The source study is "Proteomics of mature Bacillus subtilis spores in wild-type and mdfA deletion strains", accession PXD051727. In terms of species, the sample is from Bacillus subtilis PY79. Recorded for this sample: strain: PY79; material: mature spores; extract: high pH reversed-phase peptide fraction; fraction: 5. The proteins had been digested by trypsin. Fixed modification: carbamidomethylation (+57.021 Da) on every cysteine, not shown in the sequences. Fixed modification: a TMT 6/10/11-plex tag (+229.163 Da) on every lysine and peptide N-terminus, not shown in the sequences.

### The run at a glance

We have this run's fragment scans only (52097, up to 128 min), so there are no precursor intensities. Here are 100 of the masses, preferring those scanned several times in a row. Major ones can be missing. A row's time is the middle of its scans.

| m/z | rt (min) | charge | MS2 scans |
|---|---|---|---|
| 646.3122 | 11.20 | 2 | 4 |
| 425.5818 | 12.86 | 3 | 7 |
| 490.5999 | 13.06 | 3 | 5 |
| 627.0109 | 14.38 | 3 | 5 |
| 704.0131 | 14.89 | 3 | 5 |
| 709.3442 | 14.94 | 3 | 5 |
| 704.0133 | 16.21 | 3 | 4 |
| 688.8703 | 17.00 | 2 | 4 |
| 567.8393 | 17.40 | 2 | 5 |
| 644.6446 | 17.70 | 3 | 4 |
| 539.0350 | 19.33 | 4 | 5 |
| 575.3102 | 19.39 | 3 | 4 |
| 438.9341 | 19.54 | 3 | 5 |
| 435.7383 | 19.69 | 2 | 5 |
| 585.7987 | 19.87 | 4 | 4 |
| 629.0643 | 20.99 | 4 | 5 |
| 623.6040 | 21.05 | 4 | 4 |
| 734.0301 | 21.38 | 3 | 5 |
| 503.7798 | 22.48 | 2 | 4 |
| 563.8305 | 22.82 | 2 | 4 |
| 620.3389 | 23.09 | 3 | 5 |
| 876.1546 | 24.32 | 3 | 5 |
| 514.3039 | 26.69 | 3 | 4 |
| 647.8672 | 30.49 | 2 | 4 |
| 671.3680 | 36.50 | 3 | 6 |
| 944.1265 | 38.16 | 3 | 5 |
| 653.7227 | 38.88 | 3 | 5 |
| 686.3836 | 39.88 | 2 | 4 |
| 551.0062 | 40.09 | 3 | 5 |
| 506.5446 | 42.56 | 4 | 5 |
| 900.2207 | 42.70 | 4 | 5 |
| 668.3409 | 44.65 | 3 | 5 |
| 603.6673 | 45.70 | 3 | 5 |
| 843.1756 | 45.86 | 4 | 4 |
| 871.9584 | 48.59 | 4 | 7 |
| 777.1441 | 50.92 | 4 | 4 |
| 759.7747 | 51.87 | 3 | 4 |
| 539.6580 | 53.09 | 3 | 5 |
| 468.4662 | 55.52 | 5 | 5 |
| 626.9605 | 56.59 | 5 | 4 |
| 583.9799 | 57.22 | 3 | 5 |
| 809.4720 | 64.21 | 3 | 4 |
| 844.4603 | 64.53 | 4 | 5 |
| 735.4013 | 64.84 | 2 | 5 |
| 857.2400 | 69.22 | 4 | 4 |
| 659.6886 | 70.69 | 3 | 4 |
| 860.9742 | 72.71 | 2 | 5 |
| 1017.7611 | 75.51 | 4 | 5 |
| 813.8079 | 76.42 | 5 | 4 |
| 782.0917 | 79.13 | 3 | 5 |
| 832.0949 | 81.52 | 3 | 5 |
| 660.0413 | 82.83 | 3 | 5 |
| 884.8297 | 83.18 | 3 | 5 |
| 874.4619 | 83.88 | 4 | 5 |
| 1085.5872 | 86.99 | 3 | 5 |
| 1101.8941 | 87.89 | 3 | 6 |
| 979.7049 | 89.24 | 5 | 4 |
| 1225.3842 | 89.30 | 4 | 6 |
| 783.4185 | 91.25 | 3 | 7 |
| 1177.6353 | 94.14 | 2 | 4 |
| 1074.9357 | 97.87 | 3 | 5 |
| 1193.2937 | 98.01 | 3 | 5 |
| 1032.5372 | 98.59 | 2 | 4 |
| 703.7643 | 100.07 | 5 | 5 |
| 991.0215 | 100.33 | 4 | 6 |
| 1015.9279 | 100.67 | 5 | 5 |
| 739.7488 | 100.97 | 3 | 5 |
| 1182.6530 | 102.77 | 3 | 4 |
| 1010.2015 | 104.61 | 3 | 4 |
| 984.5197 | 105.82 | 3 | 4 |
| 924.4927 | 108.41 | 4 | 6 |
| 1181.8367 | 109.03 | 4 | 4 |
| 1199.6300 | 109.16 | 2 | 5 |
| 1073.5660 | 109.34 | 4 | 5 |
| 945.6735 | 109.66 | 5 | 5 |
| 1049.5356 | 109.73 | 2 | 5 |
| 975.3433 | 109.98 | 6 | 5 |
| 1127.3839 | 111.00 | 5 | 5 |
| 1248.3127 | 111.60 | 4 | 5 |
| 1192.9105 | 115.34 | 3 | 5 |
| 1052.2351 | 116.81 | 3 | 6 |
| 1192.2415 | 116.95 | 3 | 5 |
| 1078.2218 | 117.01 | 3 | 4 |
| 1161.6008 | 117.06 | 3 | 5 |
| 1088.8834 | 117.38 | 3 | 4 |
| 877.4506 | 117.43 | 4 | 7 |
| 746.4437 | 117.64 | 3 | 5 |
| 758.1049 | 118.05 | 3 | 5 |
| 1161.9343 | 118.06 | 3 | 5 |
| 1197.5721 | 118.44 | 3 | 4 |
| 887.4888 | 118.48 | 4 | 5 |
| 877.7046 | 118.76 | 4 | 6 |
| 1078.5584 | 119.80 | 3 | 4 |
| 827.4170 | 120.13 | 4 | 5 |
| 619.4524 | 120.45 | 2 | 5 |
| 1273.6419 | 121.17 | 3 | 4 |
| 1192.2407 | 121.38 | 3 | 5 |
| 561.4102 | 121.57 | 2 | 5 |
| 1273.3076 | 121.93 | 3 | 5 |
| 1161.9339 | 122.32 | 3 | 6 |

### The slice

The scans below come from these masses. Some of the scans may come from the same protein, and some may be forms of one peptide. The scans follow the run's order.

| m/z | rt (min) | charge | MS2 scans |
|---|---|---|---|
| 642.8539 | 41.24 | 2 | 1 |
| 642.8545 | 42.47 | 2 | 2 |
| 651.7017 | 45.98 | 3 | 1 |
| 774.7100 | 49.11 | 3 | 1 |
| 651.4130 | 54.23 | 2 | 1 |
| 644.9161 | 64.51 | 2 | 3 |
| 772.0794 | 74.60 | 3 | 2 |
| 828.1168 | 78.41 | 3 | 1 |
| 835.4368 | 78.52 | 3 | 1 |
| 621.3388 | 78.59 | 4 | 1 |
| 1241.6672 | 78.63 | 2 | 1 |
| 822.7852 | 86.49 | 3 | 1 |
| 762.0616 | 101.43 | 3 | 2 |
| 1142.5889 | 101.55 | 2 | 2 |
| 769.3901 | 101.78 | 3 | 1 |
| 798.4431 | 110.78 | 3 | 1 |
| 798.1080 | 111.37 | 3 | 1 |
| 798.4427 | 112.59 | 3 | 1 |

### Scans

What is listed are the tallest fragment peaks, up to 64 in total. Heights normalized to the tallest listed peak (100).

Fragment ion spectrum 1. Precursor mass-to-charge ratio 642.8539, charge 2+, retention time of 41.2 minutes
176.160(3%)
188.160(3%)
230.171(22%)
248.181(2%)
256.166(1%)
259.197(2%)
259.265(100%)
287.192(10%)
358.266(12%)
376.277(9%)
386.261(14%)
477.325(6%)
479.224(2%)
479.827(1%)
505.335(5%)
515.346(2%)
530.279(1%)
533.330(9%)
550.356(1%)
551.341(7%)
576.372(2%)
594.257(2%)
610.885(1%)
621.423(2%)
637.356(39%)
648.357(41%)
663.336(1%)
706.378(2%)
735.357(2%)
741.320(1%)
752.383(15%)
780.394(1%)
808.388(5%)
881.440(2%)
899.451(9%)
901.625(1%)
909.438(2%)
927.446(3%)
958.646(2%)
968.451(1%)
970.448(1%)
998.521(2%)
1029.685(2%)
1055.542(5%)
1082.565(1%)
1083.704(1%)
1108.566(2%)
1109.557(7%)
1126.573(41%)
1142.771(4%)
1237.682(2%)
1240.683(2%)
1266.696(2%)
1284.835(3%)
Rank 1: GVFN[Deamidated]CTK (very strong)
Peak assignments:
  230.17 cleaved tag
  259.20 a1
  287.19 b1
  358.27 a2
  376.28 y1
  386.26 b2
  477.33 y2
  505.34 a3
  533.33 b3
  637.36 y3
  648.36 b4
  735.36 y4-NH3
  752.38 y4
  780.39 a5
  808.39 b5
  881.44 y5-H2O
  899.45 y5
  909.44 b6
  998.52 y6

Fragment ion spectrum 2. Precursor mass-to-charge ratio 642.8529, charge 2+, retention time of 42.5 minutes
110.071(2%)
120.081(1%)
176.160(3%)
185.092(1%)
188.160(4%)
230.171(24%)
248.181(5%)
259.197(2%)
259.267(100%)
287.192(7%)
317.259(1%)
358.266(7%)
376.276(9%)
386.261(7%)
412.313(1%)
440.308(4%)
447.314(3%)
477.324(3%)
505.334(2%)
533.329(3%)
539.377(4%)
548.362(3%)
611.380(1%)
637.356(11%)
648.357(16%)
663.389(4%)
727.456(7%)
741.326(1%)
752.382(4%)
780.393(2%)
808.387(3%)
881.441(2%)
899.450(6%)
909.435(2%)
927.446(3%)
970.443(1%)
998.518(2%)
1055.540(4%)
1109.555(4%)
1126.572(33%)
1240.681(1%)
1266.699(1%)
Same precursor as scan 1. Recurring here: that scan's b5, b6, y1, y2, y3, y4, y5 and y6.
Rank 1: GVFN[Deamidated]CTK (very strong)
Peak assignments:
  120.08 imm. F
  230.17 cleaved tag
  259.20 a1
  287.19 b1
  358.27 a2
  376.28 y1
  386.26 b2
  477.32 y2
  505.33 a3
  533.33 b3
  637.36 y3
  648.36 b4
  752.38 y4
  780.39 a5
  808.39 b5
  881.44 y5-H2O
  899.45 y5
  909.44 b6
  998.52 y6

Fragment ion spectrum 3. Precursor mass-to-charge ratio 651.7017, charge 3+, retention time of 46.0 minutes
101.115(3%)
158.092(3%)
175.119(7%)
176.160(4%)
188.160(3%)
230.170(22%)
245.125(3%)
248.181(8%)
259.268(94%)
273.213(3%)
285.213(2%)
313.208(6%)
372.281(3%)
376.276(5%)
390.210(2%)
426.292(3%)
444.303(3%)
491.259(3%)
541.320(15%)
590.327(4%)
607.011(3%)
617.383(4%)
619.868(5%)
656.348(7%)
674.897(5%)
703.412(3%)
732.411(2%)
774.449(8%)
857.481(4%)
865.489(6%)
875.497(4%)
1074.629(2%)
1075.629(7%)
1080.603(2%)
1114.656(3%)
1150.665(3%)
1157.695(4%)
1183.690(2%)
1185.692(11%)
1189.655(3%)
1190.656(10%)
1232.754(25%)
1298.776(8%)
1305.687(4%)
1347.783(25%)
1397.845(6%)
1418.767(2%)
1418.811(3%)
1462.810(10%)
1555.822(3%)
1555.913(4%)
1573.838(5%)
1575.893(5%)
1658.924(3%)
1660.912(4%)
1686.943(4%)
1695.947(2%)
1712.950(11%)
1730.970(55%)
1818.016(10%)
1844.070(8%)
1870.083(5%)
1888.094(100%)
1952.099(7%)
Rank 1: M[Oxidation]LN[Deamidated]DKTAIVTGASR via the M+1 peak (strong)
Peak assignments:
  158.09 y1-NH3
  175.12 y1
  230.17 cleaved tag
  245.13 y2-NH3
  390.21 y4
  426.29 b2-CH4SO
  491.26 y5
  541.32 b3-CH4SO
  590.33 y6
  656.35 b4-CH4SO
  703.41 y7
  774.45 y8
  857.48 y9-H2O
  875.50 y9
  1114.66 b6-CH4SO
  1185.69 b7-CH4SO
  1232.75 y10
  1298.78 b8-CH4SO
  1347.78 y11
  1397.85 b9-CH4SO
  1462.81 y12
  1555.91 b11-CH4SO
  1575.89 y13
  1952.10 precursor

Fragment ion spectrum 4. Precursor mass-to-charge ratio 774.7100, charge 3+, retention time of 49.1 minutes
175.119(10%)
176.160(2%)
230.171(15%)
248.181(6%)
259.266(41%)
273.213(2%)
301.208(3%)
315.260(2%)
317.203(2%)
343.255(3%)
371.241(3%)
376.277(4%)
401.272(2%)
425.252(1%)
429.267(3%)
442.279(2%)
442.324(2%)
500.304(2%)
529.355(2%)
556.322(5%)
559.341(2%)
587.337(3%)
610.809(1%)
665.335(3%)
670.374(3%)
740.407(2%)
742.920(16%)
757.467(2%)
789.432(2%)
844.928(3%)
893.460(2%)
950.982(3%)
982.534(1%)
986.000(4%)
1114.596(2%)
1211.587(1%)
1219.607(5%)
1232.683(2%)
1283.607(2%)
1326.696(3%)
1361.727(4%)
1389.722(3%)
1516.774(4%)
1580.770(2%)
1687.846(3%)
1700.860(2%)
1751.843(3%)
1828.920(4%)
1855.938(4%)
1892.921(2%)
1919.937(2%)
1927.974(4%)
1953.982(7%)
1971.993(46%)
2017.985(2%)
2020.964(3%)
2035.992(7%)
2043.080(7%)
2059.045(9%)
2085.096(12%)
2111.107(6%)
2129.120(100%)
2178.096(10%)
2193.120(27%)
Rank 1: no reliable match

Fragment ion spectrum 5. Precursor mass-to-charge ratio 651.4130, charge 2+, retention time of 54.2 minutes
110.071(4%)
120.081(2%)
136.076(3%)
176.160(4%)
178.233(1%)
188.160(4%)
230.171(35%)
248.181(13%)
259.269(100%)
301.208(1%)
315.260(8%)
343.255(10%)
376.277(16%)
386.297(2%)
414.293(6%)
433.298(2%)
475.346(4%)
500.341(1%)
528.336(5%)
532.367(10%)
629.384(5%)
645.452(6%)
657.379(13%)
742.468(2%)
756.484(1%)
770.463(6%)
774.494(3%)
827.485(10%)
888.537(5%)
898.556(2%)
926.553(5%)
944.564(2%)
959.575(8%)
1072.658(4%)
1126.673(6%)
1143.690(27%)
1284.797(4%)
Rank 1: LANELGVK (very strong)
Peak assignments:
  230.17 cleaved tag
  315.26 a1
  343.26 b1
  376.28 y1
  386.30 a2
  414.29 b2
  475.35 y2
  500.34 a3
  528.34 b3
  532.37 y3
  629.38 a4
  645.45 y4
  657.38 b4
  742.47 a5
  756.48 y5-H2O
  770.46 b5
  774.49 y5
  827.49 b6
  888.54 y6
  898.56 a7
  926.55 b7
  959.58 y7

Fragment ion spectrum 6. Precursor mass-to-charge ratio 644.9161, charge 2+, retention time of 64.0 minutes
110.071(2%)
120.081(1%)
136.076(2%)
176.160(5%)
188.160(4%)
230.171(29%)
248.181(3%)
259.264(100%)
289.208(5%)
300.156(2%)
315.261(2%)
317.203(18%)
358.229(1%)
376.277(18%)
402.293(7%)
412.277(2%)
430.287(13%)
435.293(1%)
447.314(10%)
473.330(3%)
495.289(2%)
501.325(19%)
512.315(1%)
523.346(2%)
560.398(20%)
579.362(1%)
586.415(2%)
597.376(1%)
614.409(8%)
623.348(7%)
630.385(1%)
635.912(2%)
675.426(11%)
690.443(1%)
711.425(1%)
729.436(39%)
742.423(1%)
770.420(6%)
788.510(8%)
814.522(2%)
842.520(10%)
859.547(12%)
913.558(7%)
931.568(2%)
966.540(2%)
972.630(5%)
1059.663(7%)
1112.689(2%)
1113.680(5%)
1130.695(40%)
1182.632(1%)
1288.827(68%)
Rank 1: SIALDLAK (very strong)
Peak assignments:
  230.17 cleaved tag
  289.21 a1
  300.16 internal ALD
  317.20 b1
  376.28 y1
  402.29 a2
  412.28 b2-H2O
  430.29 b2
  447.31 y2
  473.33 a3
  501.33 b3
  560.40 y3
  586.42 a4
  614.41 b4
  635.91 precursor-H2O++
  675.43 y4
  711.43 b5-H2O
  729.44 b5
  788.51 y5
  814.52 a6
  842.52 b6
  859.55 y6
  913.56 b7
  972.63 y7
  1288.83 precursor

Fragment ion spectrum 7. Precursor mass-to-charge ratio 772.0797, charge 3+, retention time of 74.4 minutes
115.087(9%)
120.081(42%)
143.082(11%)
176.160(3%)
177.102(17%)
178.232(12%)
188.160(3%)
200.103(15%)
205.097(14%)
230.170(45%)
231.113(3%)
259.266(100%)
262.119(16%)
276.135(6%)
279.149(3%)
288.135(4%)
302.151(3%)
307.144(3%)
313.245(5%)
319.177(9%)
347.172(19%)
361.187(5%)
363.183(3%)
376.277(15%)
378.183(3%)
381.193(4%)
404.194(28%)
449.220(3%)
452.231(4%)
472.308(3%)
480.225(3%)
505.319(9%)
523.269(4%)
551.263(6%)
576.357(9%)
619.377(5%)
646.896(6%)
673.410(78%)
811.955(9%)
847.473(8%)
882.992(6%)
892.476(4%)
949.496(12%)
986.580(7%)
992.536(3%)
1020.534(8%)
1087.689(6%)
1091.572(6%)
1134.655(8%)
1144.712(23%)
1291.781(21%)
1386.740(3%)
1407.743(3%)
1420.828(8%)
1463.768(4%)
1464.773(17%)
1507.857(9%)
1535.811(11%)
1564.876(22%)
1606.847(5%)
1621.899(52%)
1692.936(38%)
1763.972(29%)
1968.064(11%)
Rank 1: no reliable match

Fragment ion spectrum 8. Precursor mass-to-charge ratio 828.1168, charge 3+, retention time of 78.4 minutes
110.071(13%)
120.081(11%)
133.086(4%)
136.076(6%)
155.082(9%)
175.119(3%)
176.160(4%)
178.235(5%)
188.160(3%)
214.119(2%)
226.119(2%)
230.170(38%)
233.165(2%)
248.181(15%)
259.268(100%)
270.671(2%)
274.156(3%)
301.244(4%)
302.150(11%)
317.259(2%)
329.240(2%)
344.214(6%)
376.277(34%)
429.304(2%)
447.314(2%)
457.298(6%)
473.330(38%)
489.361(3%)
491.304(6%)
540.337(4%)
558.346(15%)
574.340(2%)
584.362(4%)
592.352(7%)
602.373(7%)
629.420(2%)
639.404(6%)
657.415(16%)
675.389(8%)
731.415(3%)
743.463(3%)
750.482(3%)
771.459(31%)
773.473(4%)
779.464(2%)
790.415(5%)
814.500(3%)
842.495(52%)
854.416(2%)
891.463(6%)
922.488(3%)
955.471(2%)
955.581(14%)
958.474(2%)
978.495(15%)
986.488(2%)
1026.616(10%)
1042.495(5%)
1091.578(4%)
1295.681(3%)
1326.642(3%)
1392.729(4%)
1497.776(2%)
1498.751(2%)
Rank 1: NITVNAIAPGFISTDM[Oxidation]TDK (very strong)
Peak assignments:
  120.08 imm. F
  226.12 internal APG
  230.17 cleaved tag
  302.15 internal PGF
  344.21 b1
  376.28 y1
  429.30 a2
  457.30 b2
  491.30 y2
  540.34 b3-H2O
  558.35 b3
  574.34 y3-H2O
  592.35 y3
  629.42 a4
  639.40 b4-H2O
  657.42 b4
  675.39 y4-CH4SO
  743.46 a5
  771.46 b5
  790.42 y5-CH4SO
  814.50 a6
  842.50 b6
  854.42 y5
  891.46 y6-CH4SO
  955.47 y6
  955.58 b7
  978.50 y7-CH4SO
  1026.62 b8
  1042.50 y7
  1091.58 y8-CH4SO
  1392.73 y11-CH4SO

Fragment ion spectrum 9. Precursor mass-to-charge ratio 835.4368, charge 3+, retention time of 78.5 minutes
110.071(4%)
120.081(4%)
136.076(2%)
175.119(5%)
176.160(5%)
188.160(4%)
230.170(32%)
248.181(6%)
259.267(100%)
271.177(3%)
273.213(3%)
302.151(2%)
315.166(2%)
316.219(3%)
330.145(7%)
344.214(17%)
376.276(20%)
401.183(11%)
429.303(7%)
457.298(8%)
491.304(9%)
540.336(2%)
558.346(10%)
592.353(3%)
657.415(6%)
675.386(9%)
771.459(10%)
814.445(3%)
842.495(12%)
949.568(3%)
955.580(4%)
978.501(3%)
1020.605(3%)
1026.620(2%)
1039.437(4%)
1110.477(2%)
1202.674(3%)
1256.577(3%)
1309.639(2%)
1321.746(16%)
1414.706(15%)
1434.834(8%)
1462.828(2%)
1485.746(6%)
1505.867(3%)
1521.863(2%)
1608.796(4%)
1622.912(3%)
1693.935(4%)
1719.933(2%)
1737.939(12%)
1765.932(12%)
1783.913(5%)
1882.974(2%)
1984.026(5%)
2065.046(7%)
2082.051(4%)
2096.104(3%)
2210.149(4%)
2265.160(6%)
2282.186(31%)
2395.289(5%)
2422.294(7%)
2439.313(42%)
Rank 1: none found

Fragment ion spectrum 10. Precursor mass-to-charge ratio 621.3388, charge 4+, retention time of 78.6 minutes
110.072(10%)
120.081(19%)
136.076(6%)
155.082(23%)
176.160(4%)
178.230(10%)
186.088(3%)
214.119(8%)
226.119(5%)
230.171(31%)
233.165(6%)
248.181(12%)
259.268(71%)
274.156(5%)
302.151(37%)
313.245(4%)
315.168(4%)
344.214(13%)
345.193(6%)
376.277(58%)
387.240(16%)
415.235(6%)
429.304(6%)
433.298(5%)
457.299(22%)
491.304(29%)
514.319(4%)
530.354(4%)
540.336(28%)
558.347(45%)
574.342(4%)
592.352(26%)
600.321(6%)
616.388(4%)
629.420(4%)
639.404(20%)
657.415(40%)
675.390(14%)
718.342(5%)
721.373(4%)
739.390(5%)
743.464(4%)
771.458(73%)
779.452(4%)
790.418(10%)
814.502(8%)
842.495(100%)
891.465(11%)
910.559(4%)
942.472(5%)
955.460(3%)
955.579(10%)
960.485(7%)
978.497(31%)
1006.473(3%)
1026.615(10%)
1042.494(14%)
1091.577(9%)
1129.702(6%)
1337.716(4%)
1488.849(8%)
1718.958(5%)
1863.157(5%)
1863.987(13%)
The same neutral mass as scan 8, at another charge and at about the same time. Shared peaks include scan 8's b6, b7, b8, y1, y2, y3, y6 and y7.
Rank 1: NITVNAIAPGFISTDM[Oxidation]TDK (very strong)
Peak assignments:
  120.08 imm. F
  155.08 internal PG
  186.09 internal NA
  214.12 internal VN
  226.12 internal APG
  230.17 cleaved tag
  302.15 internal PGF
  315.17 internal TVN
  344.21 b1
  376.28 y1
  415.24 internal PGFI
  429.30 a2
  457.30 b2
  491.30 y2
  530.35 a3
  540.34 b3-H2O
  558.35 b3
  574.34 y3-H2O
  592.35 y3
  629.42 a4
  639.40 b4-H2O
  657.42 b4
  675.39 y4-CH4SO
  721.37 y4-H2O
  739.39 y4
  743.46 a5
  771.46 b5
  790.42 y5-CH4SO
  814.50 a6
  842.50 b6
  891.47 y6-CH4SO
  955.46 y6
  955.58 b7
  978.50 y7-CH4SO
  1026.62 b8
  1042.49 y7
  1091.58 y8-CH4SO

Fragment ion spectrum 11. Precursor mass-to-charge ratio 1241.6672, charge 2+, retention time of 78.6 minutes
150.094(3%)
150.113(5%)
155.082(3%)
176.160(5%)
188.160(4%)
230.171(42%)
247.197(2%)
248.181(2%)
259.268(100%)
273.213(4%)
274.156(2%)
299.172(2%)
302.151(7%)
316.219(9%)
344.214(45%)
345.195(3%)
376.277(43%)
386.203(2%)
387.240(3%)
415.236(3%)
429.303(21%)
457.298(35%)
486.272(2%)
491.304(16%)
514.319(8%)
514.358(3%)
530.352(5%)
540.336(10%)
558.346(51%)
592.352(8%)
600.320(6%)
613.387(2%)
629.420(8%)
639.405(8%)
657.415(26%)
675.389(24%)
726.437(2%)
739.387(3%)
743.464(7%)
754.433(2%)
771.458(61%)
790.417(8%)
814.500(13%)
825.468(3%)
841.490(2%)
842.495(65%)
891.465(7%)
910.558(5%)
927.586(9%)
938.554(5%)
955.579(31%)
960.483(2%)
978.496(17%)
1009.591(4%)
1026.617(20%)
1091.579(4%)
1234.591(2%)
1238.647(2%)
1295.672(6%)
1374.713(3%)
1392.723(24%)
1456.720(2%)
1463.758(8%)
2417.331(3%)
Same neutral mass as scan 10, in a different charge state and at about the same time. Shared peaks include that scan's b5, b6, b7, b8, y1, y2, y3 and y4.
Rank 1: NITVNAIAPGFISTDM[Oxidation]TDK (very strong)
Peak assignments:
  155.08 internal PG
  230.17 cleaved tag
  299.17 internal NAI
  302.15 internal PGF
  316.22 a1
  344.21 b1
  376.28 y1
  386.20 internal TVNA
  415.24 internal PGFI
  429.30 a2
  457.30 b2
  491.30 y2
  530.35 a3
  540.34 b3-H2O
  558.35 b3
  592.35 y3
  629.42 a4
  639.41 b4-H2O
  657.42 b4
  675.39 y4-CH4SO
  739.39 y4
  743.46 a5
  754.43 b5-NH3
  771.46 b5
  790.42 y5-CH4SO
  814.50 a6
  825.47 b6-NH3
  842.50 b6
  891.47 y6-CH4SO
  927.59 a7
  938.55 b7-NH3
  955.58 b7
  978.50 y7-CH4SO
  1009.59 b8-NH3
  1026.62 b8
  1091.58 y8-CH4SO
  1238.65 y9-CH4SO
  1295.67 y10-CH4SO
  1392.72 y11-CH4SO
  1456.72 y11
  1463.76 y12-CH4SO

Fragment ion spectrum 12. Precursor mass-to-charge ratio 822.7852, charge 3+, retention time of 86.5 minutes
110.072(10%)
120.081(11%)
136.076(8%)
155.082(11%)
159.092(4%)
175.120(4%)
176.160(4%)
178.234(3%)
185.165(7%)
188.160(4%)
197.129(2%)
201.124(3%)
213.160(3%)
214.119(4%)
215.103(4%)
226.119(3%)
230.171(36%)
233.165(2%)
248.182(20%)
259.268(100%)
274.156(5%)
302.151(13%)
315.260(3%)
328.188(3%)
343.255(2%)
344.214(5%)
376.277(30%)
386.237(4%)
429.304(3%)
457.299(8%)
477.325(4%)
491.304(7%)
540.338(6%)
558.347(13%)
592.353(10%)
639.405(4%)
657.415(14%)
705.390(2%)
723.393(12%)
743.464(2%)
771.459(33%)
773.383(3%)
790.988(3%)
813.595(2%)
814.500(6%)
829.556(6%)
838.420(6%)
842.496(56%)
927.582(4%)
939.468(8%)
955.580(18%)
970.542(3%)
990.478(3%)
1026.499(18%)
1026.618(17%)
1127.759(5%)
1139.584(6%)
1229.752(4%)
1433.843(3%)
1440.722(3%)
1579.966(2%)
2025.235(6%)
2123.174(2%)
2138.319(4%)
Compared with scan 11, this peptide measures about 15.99 Da lighter. The peaks in common include scan 11's b4, b5, b6, b7, b8, y1, y2 and y3. Moved by the same mass: that scan's y4 to 723.39, y11 to 1440.72.
Rank 1: NITVNAIAPGFISTDMTDK (very strong)
Peak assignments:
  120.08 imm. F
  155.08 internal PG
  201.12 internal TV
  214.12 internal VN
  226.12 internal APG
  230.17 cleaved tag
  302.15 internal PGF
  344.21 b1
  376.28 y1
  429.30 a2
  457.30 b2
  491.30 y2
  540.34 b3-H2O
  558.35 b3
  592.35 y3
  639.41 b4-H2O
  657.42 b4
  723.39 y4
  743.46 a5
  771.46 b5
  814.50 a6
  838.42 y5
  842.50 b6
  927.58 a7
  939.47 y6
  955.58 b7
  1026.50 y7
  1026.62 b8
  1139.58 y8
  1440.72 y11

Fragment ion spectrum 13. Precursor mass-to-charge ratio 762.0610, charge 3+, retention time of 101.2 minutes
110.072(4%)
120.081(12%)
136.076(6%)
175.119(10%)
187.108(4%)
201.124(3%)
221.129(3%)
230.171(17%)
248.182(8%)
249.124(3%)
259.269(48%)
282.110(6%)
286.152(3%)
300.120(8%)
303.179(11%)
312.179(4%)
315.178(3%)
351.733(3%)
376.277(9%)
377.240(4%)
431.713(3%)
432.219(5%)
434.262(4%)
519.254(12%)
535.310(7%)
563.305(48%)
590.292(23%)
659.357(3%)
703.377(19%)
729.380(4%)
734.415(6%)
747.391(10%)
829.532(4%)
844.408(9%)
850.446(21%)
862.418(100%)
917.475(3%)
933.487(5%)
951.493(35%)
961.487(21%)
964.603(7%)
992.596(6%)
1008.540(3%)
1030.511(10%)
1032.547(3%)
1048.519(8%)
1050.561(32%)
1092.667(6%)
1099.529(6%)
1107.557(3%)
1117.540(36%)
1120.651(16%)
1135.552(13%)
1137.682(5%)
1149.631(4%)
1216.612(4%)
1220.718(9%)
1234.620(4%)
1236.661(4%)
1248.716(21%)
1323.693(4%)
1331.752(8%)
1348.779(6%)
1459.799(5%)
Rank 1: FGEPSDVSSVVTFLASEGAR (very strong)
Peak assignments:
  120.08 imm. F
  175.12 y1
  187.11 internal VS
  201.12 internal VT
  221.13 internal TF-CO
  230.17 cleaved tag
  249.12 internal TF
  282.11 internal PSD-H2O
  286.15 y3-NH3
  300.12 internal PSD
  303.18 y3
  377.24 b1
  432.22 y4
  434.26 b2
  519.25 y5
  535.31 a3
  563.31 b3
  590.29 y6
  703.38 y7
  729.38 b5-H2O
  747.39 b5
  844.41 b6-H2O
  850.45 y8
  862.42 b6
  933.49 y9-H2O
  951.49 y9
  961.49 b7
  1030.51 b8-H2O
  1032.55 y10-H2O
  1048.52 b8
  1050.56 y10
  1107.56 a9
  1117.54 b9-H2O
  1135.55 b9
  1149.63 y11
  1216.61 b10-H2O
  1234.62 b10
  1236.66 y12
  1323.69 y13

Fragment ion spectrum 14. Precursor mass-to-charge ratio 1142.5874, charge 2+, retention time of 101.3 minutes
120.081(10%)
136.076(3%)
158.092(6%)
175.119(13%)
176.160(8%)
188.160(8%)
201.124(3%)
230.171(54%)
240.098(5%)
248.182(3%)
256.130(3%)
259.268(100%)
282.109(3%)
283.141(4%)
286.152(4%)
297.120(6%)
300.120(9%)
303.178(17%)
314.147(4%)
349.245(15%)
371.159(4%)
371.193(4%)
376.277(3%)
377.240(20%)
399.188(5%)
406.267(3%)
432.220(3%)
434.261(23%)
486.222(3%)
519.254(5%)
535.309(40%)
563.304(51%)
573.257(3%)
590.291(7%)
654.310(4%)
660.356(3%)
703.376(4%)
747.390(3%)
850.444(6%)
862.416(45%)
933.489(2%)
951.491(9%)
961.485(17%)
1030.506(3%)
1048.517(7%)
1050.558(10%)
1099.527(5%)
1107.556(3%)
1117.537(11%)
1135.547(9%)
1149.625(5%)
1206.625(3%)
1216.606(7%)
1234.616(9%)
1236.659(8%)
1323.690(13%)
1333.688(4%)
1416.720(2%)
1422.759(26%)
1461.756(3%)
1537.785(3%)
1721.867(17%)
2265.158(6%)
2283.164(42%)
Same neutral mass as scan 13, in a different charge state and at about the same time. Shared peaks include scan 13's y6, y7, y8, y9, y10, y11, y12 and y13.
Rank 1: FGEPSDVSSVVTFLASEGAR (very strong)
Peak assignments:
  120.08 imm. F
  158.09 y1-NH3
  175.12 y1
  201.12 internal VT
  230.17 cleaved tag
  282.11 internal PSD-H2O
  286.15 y3-NH3
  300.12 internal PSD
  303.18 y3
  349.25 a1
  371.16 internal GEPS
  377.24 b1
  399.19 internal PSDV
  406.27 a2
  432.22 y4
  434.26 b2
  486.22 internal PSDVS
  519.25 y5
  535.31 a3
  563.30 b3
  590.29 y6
  660.36 b4
  703.38 y7
  747.39 b5
  850.44 y8
  862.42 b6
  933.49 y9-H2O
  951.49 y9
  961.49 b7
  1030.51 b8-H2O
  1048.52 b8
  1050.56 y10
  1107.56 a9
  1117.54 b9-H2O
  1135.55 b9
  1149.63 y11
  1206.63 a10
  1216.61 b10-H2O
  1234.62 b10
  1236.66 y12
  1323.69 y13
  1333.69 b11
  1416.72 b12-H2O
  1422.76 y14
  1537.79 y15
  1721.87 y17

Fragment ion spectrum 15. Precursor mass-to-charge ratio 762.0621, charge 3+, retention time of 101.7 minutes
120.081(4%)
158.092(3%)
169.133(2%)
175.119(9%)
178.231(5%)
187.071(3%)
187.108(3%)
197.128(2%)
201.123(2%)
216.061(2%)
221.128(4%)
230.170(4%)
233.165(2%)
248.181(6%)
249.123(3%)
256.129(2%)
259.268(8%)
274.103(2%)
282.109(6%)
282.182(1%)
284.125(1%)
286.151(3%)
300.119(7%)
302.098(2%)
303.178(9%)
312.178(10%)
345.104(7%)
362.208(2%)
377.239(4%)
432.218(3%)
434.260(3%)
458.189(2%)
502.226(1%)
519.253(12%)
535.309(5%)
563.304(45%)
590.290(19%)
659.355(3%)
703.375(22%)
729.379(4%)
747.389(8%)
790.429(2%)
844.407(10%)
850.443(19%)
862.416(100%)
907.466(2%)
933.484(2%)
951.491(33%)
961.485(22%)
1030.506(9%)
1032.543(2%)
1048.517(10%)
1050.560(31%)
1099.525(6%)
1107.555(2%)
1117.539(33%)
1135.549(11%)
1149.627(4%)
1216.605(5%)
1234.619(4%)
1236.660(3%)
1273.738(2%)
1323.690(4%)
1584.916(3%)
The same precursor as scan 13. Shared peaks include that scan's y6, y7, y8, y9, y10, y11, y12 and y13.
Rank 1: FGEPSDVSSVVTFLASEGAR (very strong)
Peak assignments:
  120.08 imm. F
  158.09 y1-NH3
  175.12 y1
  187.07 internal GE
  187.11 internal VS
  201.12 internal VT
  221.13 internal TF-CO
  230.17 cleaved tag
  249.12 internal TF
  274.10 internal SEG
  282.11 internal PSD-H2O
  284.13 internal GEP
  286.15 y3-NH3
  300.12 internal PSD
  303.18 y3
  362.21 internal TFL
  377.24 b1
  432.22 y4
  434.26 b2
  502.23 y5-NH3
  519.25 y5
  535.31 a3
  563.30 b3
  590.29 y6
  703.38 y7
  729.38 b5-H2O
  747.39 b5
  844.41 b6-H2O
  850.44 y8
  862.42 b6
  933.48 y9-H2O
  951.49 y9
  961.49 b7
  1030.51 b8-H2O
  1032.54 y10-H2O
  1048.52 b8
  1050.56 y10
  1107.56 a9
  1117.54 b9-H2O
  1135.55 b9
  1149.63 y11
  1216.61 b10-H2O
  1234.62 b10
  1236.66 y12
  1323.69 y13

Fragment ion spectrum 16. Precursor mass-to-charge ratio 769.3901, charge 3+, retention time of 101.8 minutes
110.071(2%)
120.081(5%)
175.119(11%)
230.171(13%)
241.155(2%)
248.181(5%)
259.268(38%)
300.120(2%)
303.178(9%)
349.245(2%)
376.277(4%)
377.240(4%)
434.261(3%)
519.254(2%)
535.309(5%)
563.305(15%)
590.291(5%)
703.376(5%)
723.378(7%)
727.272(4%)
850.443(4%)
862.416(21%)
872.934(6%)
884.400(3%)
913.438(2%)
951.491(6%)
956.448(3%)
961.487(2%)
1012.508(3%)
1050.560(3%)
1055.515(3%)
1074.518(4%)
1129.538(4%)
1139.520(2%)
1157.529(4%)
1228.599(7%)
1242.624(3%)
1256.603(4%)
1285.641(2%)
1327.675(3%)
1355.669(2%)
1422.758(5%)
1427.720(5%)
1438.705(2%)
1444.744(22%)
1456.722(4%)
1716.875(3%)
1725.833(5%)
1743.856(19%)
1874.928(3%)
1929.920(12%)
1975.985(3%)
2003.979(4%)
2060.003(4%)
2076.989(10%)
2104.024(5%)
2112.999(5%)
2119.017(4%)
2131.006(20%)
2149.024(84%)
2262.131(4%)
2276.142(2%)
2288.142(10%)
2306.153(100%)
Against scan 15, the neutral mass is about 21.98 Da heavier. The peaks in common include that scan's y1, y3, y5, y6, y7, y8, y9 and y10. Shifted by that mass: scan 15's b6 to 884.40, b9 to 1157.53, b10 to 1256.60.
Rank 1: FGEPSDVSSVVTFLASEGAR, carrying a sodium ion in place of a proton (+21.982 Da) at an undetermined site (strong)
Peak assignments:
  120.08 imm. F
  175.12 y1
  230.17 cleaved tag
  303.18 y3
  349.25 a1
  377.24 b1
  434.26 b2
  519.25 y5
  535.31 a3
  563.31 b3
  590.29 y6
  703.38 y7
  850.44 y8
  884.40 b6
  951.49 y9
  1050.56 y10
  1129.54 a9
  1139.52 b9-H2O
  1157.53 b9
  1228.60 a10
  1256.60 b10
  1327.68 a11
  1355.67 b11
  1422.76 y14
  1438.71 b12-H2O
  1456.72 b12
  1716.88 b14
  1725.83 y17-H2O
  1743.86 y17
  1874.93 b16
  1929.92 y19
  1975.99 a17
  2003.98 b17
  2306.15 precursor

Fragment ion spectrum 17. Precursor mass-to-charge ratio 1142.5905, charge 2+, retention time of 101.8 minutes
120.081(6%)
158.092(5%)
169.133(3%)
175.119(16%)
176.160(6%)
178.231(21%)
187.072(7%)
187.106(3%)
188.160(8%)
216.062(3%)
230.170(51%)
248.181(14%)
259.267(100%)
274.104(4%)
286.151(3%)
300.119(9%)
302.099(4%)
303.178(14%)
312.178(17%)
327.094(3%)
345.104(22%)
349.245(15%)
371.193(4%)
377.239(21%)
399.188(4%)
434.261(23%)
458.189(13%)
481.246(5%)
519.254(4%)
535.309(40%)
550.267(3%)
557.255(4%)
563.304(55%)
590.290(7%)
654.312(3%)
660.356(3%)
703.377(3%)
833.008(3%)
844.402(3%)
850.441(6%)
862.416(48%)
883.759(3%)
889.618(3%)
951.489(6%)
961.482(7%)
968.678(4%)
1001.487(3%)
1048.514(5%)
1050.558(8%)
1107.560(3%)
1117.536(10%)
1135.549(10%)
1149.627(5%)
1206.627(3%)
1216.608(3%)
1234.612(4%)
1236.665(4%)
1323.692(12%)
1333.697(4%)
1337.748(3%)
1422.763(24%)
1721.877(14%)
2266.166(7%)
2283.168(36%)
Same neutral mass as scan 15, in a different charge state and at about the same time. Recurring here: that scan's y6, y7, y8, y9, y10, y11, y12 and y13.
Rank 1: FGEPSDVSSVVTFLASEGAR (very strong)
Peak assignments:
  120.08 imm. F
  158.09 y1-NH3
  175.12 y1
  187.07 internal GE
  187.11 internal VS
  230.17 cleaved tag
  274.10 internal SEG
  286.15 y3-NH3
  300.12 internal PSD
  303.18 y3
  349.25 a1
  377.24 b1
  399.19 internal PSDV
  434.26 b2
  519.25 y5
  535.31 a3
  563.30 b3
  590.29 y6
  660.36 b4
  703.38 y7
  844.40 b6-H2O
  850.44 y8
  862.42 b6
  951.49 y9
  961.48 b7
  1048.51 b8
  1050.56 y10
  1107.56 a9
  1117.54 b9-H2O
  1135.55 b9
  1149.63 y11
  1206.63 a10
  1216.61 b10-H2O
  1234.61 b10
  1236.67 y12
  1323.69 y13
  1333.70 b11
  1422.76 y14
  1721.88 y17

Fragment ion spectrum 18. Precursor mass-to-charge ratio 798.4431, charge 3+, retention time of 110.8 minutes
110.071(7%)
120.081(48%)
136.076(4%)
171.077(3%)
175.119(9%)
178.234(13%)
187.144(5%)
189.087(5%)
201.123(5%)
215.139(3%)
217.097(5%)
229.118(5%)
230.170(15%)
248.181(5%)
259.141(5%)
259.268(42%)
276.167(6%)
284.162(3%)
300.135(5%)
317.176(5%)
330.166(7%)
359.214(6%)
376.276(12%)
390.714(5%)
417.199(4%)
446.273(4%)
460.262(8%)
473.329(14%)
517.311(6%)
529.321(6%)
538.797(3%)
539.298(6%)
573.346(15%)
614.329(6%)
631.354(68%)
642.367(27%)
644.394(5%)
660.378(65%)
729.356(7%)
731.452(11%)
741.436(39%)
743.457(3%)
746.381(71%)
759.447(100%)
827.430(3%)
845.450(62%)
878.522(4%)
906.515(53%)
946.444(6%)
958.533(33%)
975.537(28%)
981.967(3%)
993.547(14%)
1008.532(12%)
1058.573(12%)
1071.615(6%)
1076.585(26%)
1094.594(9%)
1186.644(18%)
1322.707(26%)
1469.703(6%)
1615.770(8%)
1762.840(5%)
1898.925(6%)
Rank 1: ETLSVFSTIDILVN[Deamidated]NAGITR (very strong)
Peak assignments:
  120.08 imm. F
  171.08 internal ST-H2O
  175.12 y1
  187.14 internal TL-CO
  189.09 internal ST
  201.12 internal LS
  215.14 internal TL
  229.12 internal ID
  230.17 cleaved tag
  259.14 y2-NH3
  276.17 y2
  330.17 internal TID
  359.21 b1
  417.20 internal STID
  446.27 y4
  460.26 b2
  517.31 y5
  573.35 b3
  614.33 y6-NH3
  631.35 y6
  642.37 b4-H2O
  660.38 b4
  729.36 y7-NH3
  731.45 a5
  741.44 b5-H2O
  746.38 y7
  759.45 b5
  845.45 y8
  878.52 a6
  906.52 b6
  958.53 y9
  975.54 b7-H2O
  993.55 b7
  1071.62 y10
  1076.59 b8-H2O
  1094.59 b8
  1186.64 y11
  1322.71 b10

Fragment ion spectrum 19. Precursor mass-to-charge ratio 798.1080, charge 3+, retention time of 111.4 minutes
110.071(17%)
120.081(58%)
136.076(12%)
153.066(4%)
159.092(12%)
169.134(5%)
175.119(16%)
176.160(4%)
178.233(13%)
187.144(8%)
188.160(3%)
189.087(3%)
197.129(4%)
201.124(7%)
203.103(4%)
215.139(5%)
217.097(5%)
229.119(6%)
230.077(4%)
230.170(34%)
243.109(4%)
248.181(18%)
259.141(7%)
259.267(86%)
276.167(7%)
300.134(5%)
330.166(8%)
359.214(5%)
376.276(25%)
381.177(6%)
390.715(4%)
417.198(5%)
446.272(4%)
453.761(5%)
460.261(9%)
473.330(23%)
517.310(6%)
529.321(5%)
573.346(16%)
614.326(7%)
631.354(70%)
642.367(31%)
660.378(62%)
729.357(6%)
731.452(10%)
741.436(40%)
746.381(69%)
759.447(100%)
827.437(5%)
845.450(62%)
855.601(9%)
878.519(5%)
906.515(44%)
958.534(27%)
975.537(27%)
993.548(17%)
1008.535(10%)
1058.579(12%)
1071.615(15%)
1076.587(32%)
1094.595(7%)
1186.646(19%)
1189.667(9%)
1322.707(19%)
Against scan 18, this peptide measures about 1.01 Da lighter. The peaks in common include scan 18's b7, b8, b10, y1, y2, y4, y5 and y6.
Rank 1: ETLSVFSTIDILVNNAGITR (strong)
Peak assignments:
  120.08 imm. F
  175.12 y1
  187.14 internal TL-CO
  189.09 internal ST
  197.13 internal TL-H2O
  201.12 internal LS
  215.14 internal TL
  229.12 internal ID
  230.17 cleaved tag
  243.11 internal NAG
  259.14 y2-NH3
  276.17 y2
  330.17 internal TID
  359.21 b1
  417.20 internal STID
  446.27 y4
  460.26 b2
  517.31 y5
  573.35 b3
  614.33 y6-NH3
  631.35 y6
  642.37 b4-H2O
  660.38 b4
  731.45 a5
  741.44 b5-H2O
  759.45 b5
  827.44 y8-NH3
  878.52 a6
  906.52 b6
  958.53 y18-NH3++
  975.54 b7-H2O
  993.55 b7
  1076.59 b8-H2O
  1094.60 b8
  1189.67 b9-H2O
  1322.71 b10

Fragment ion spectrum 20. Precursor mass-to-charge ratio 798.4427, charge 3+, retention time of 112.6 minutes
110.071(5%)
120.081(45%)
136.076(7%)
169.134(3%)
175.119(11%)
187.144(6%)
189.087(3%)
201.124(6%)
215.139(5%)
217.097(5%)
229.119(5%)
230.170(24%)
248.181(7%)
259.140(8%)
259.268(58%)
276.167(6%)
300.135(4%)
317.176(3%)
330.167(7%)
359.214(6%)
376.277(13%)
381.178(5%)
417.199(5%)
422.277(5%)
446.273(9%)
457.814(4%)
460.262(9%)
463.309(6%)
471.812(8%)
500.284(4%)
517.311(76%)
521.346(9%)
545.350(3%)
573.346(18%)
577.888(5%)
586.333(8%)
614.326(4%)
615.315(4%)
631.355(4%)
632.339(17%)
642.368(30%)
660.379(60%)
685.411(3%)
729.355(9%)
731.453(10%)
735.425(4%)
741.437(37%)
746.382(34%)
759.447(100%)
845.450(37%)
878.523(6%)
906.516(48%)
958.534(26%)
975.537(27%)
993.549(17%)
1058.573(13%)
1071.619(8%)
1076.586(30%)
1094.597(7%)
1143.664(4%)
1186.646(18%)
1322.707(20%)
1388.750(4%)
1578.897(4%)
The same precursor as scan 18, but 2 min later. A modification may sit on another residue here, which would move the fragments between the two sites. The peaks in common include that scan's y2, y4, y5, y7, y8, y9, y10 and y11.
Rank 1: ETLSVFSTIDILVNN[Deamidated]AGITR (strong)
Peak assignments:
  120.08 imm. F
  175.12 y1
  187.14 internal TL-CO
  189.09 internal ST
  201.12 internal LS
  215.14 internal TL
  229.12 internal ID
  230.17 cleaved tag
  259.14 y2-NH3
  276.17 y2
  330.17 internal TID
  359.21 b1
  417.20 internal STID
  446.27 y4
  460.26 b2
  500.28 y5-NH3
  517.31 y5
  545.35 a3
  573.35 b3
  614.33 y6-H2O
  615.32 y6-NH3
  632.34 y6
  642.37 b4-H2O
  660.38 b4
  729.36 y7-NH3
  731.45 a5
  741.44 b5-H2O
  746.38 y7
  759.45 b5
  845.45 y8
  878.52 a6
  906.52 b6
  958.53 y9
  975.54 b7-H2O
  993.55 b7
  1071.62 y10
  1076.59 b8-H2O
  1094.60 b8
  1186.65 y11
  1322.71 b10

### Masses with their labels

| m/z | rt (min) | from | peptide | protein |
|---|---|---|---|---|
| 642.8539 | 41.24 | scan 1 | GVFN[Deamidated]CTK | fabG |
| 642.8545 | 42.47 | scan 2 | GVFN[Deamidated]CTK | fabG |
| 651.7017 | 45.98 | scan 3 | M[Oxidation]LN[Deamidated]DKTAIVTGASR via the M+1 peak | fabG |
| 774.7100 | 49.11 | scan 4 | unassigned | - |
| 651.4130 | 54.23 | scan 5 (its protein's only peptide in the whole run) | LANELGVK | uppS (rests on one peptide) |
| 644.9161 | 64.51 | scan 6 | SIALDLAK | fabG |
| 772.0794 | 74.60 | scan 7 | unassigned | - |
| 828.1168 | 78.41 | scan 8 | NITVNAIAPGFISTDM[Oxidation]TDK | fabG |
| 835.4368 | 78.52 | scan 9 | unassigned | - |
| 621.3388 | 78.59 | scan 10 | NITVNAIAPGFISTDM[Oxidation]TDK | fabG |
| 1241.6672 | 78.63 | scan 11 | NITVNAIAPGFISTDM[Oxidation]TDK | fabG |
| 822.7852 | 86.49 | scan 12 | NITVNAIAPGFISTDMTDK | fabG |
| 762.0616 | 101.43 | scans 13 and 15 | FGEPSDVSSVVTFLASEGAR | fabG |
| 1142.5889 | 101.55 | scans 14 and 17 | FGEPSDVSSVVTFLASEGAR | fabG |
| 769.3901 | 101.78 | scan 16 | FGEPSDVSSVVTFLASEGAR plus a sodium ion in place of a proton (+21.982 Da), site not determined | fabG |
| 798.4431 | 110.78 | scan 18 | ETLSVFSTIDILVN[Deamidated]NAGITR | fabG |
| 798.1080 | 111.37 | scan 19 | ETLSVFSTIDILVNNAGITR | fabG |
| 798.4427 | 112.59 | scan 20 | ETLSVFSTIDILVNN[Deamidated]AGITR | fabG |

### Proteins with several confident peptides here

- Scans 1, 2, 3, 6, 8, 10, 11, 12, 13, 14, 15, 16, 17, 18, 19 and 20: 6 peptides of 3-oxoacyl-[acyl-carrier-protein] reductase FabG (fabG, P51831). These scans cover residues 1-14, 19-26, 75-94, 116-122, 176-194 and 212-231 of its 246 residues.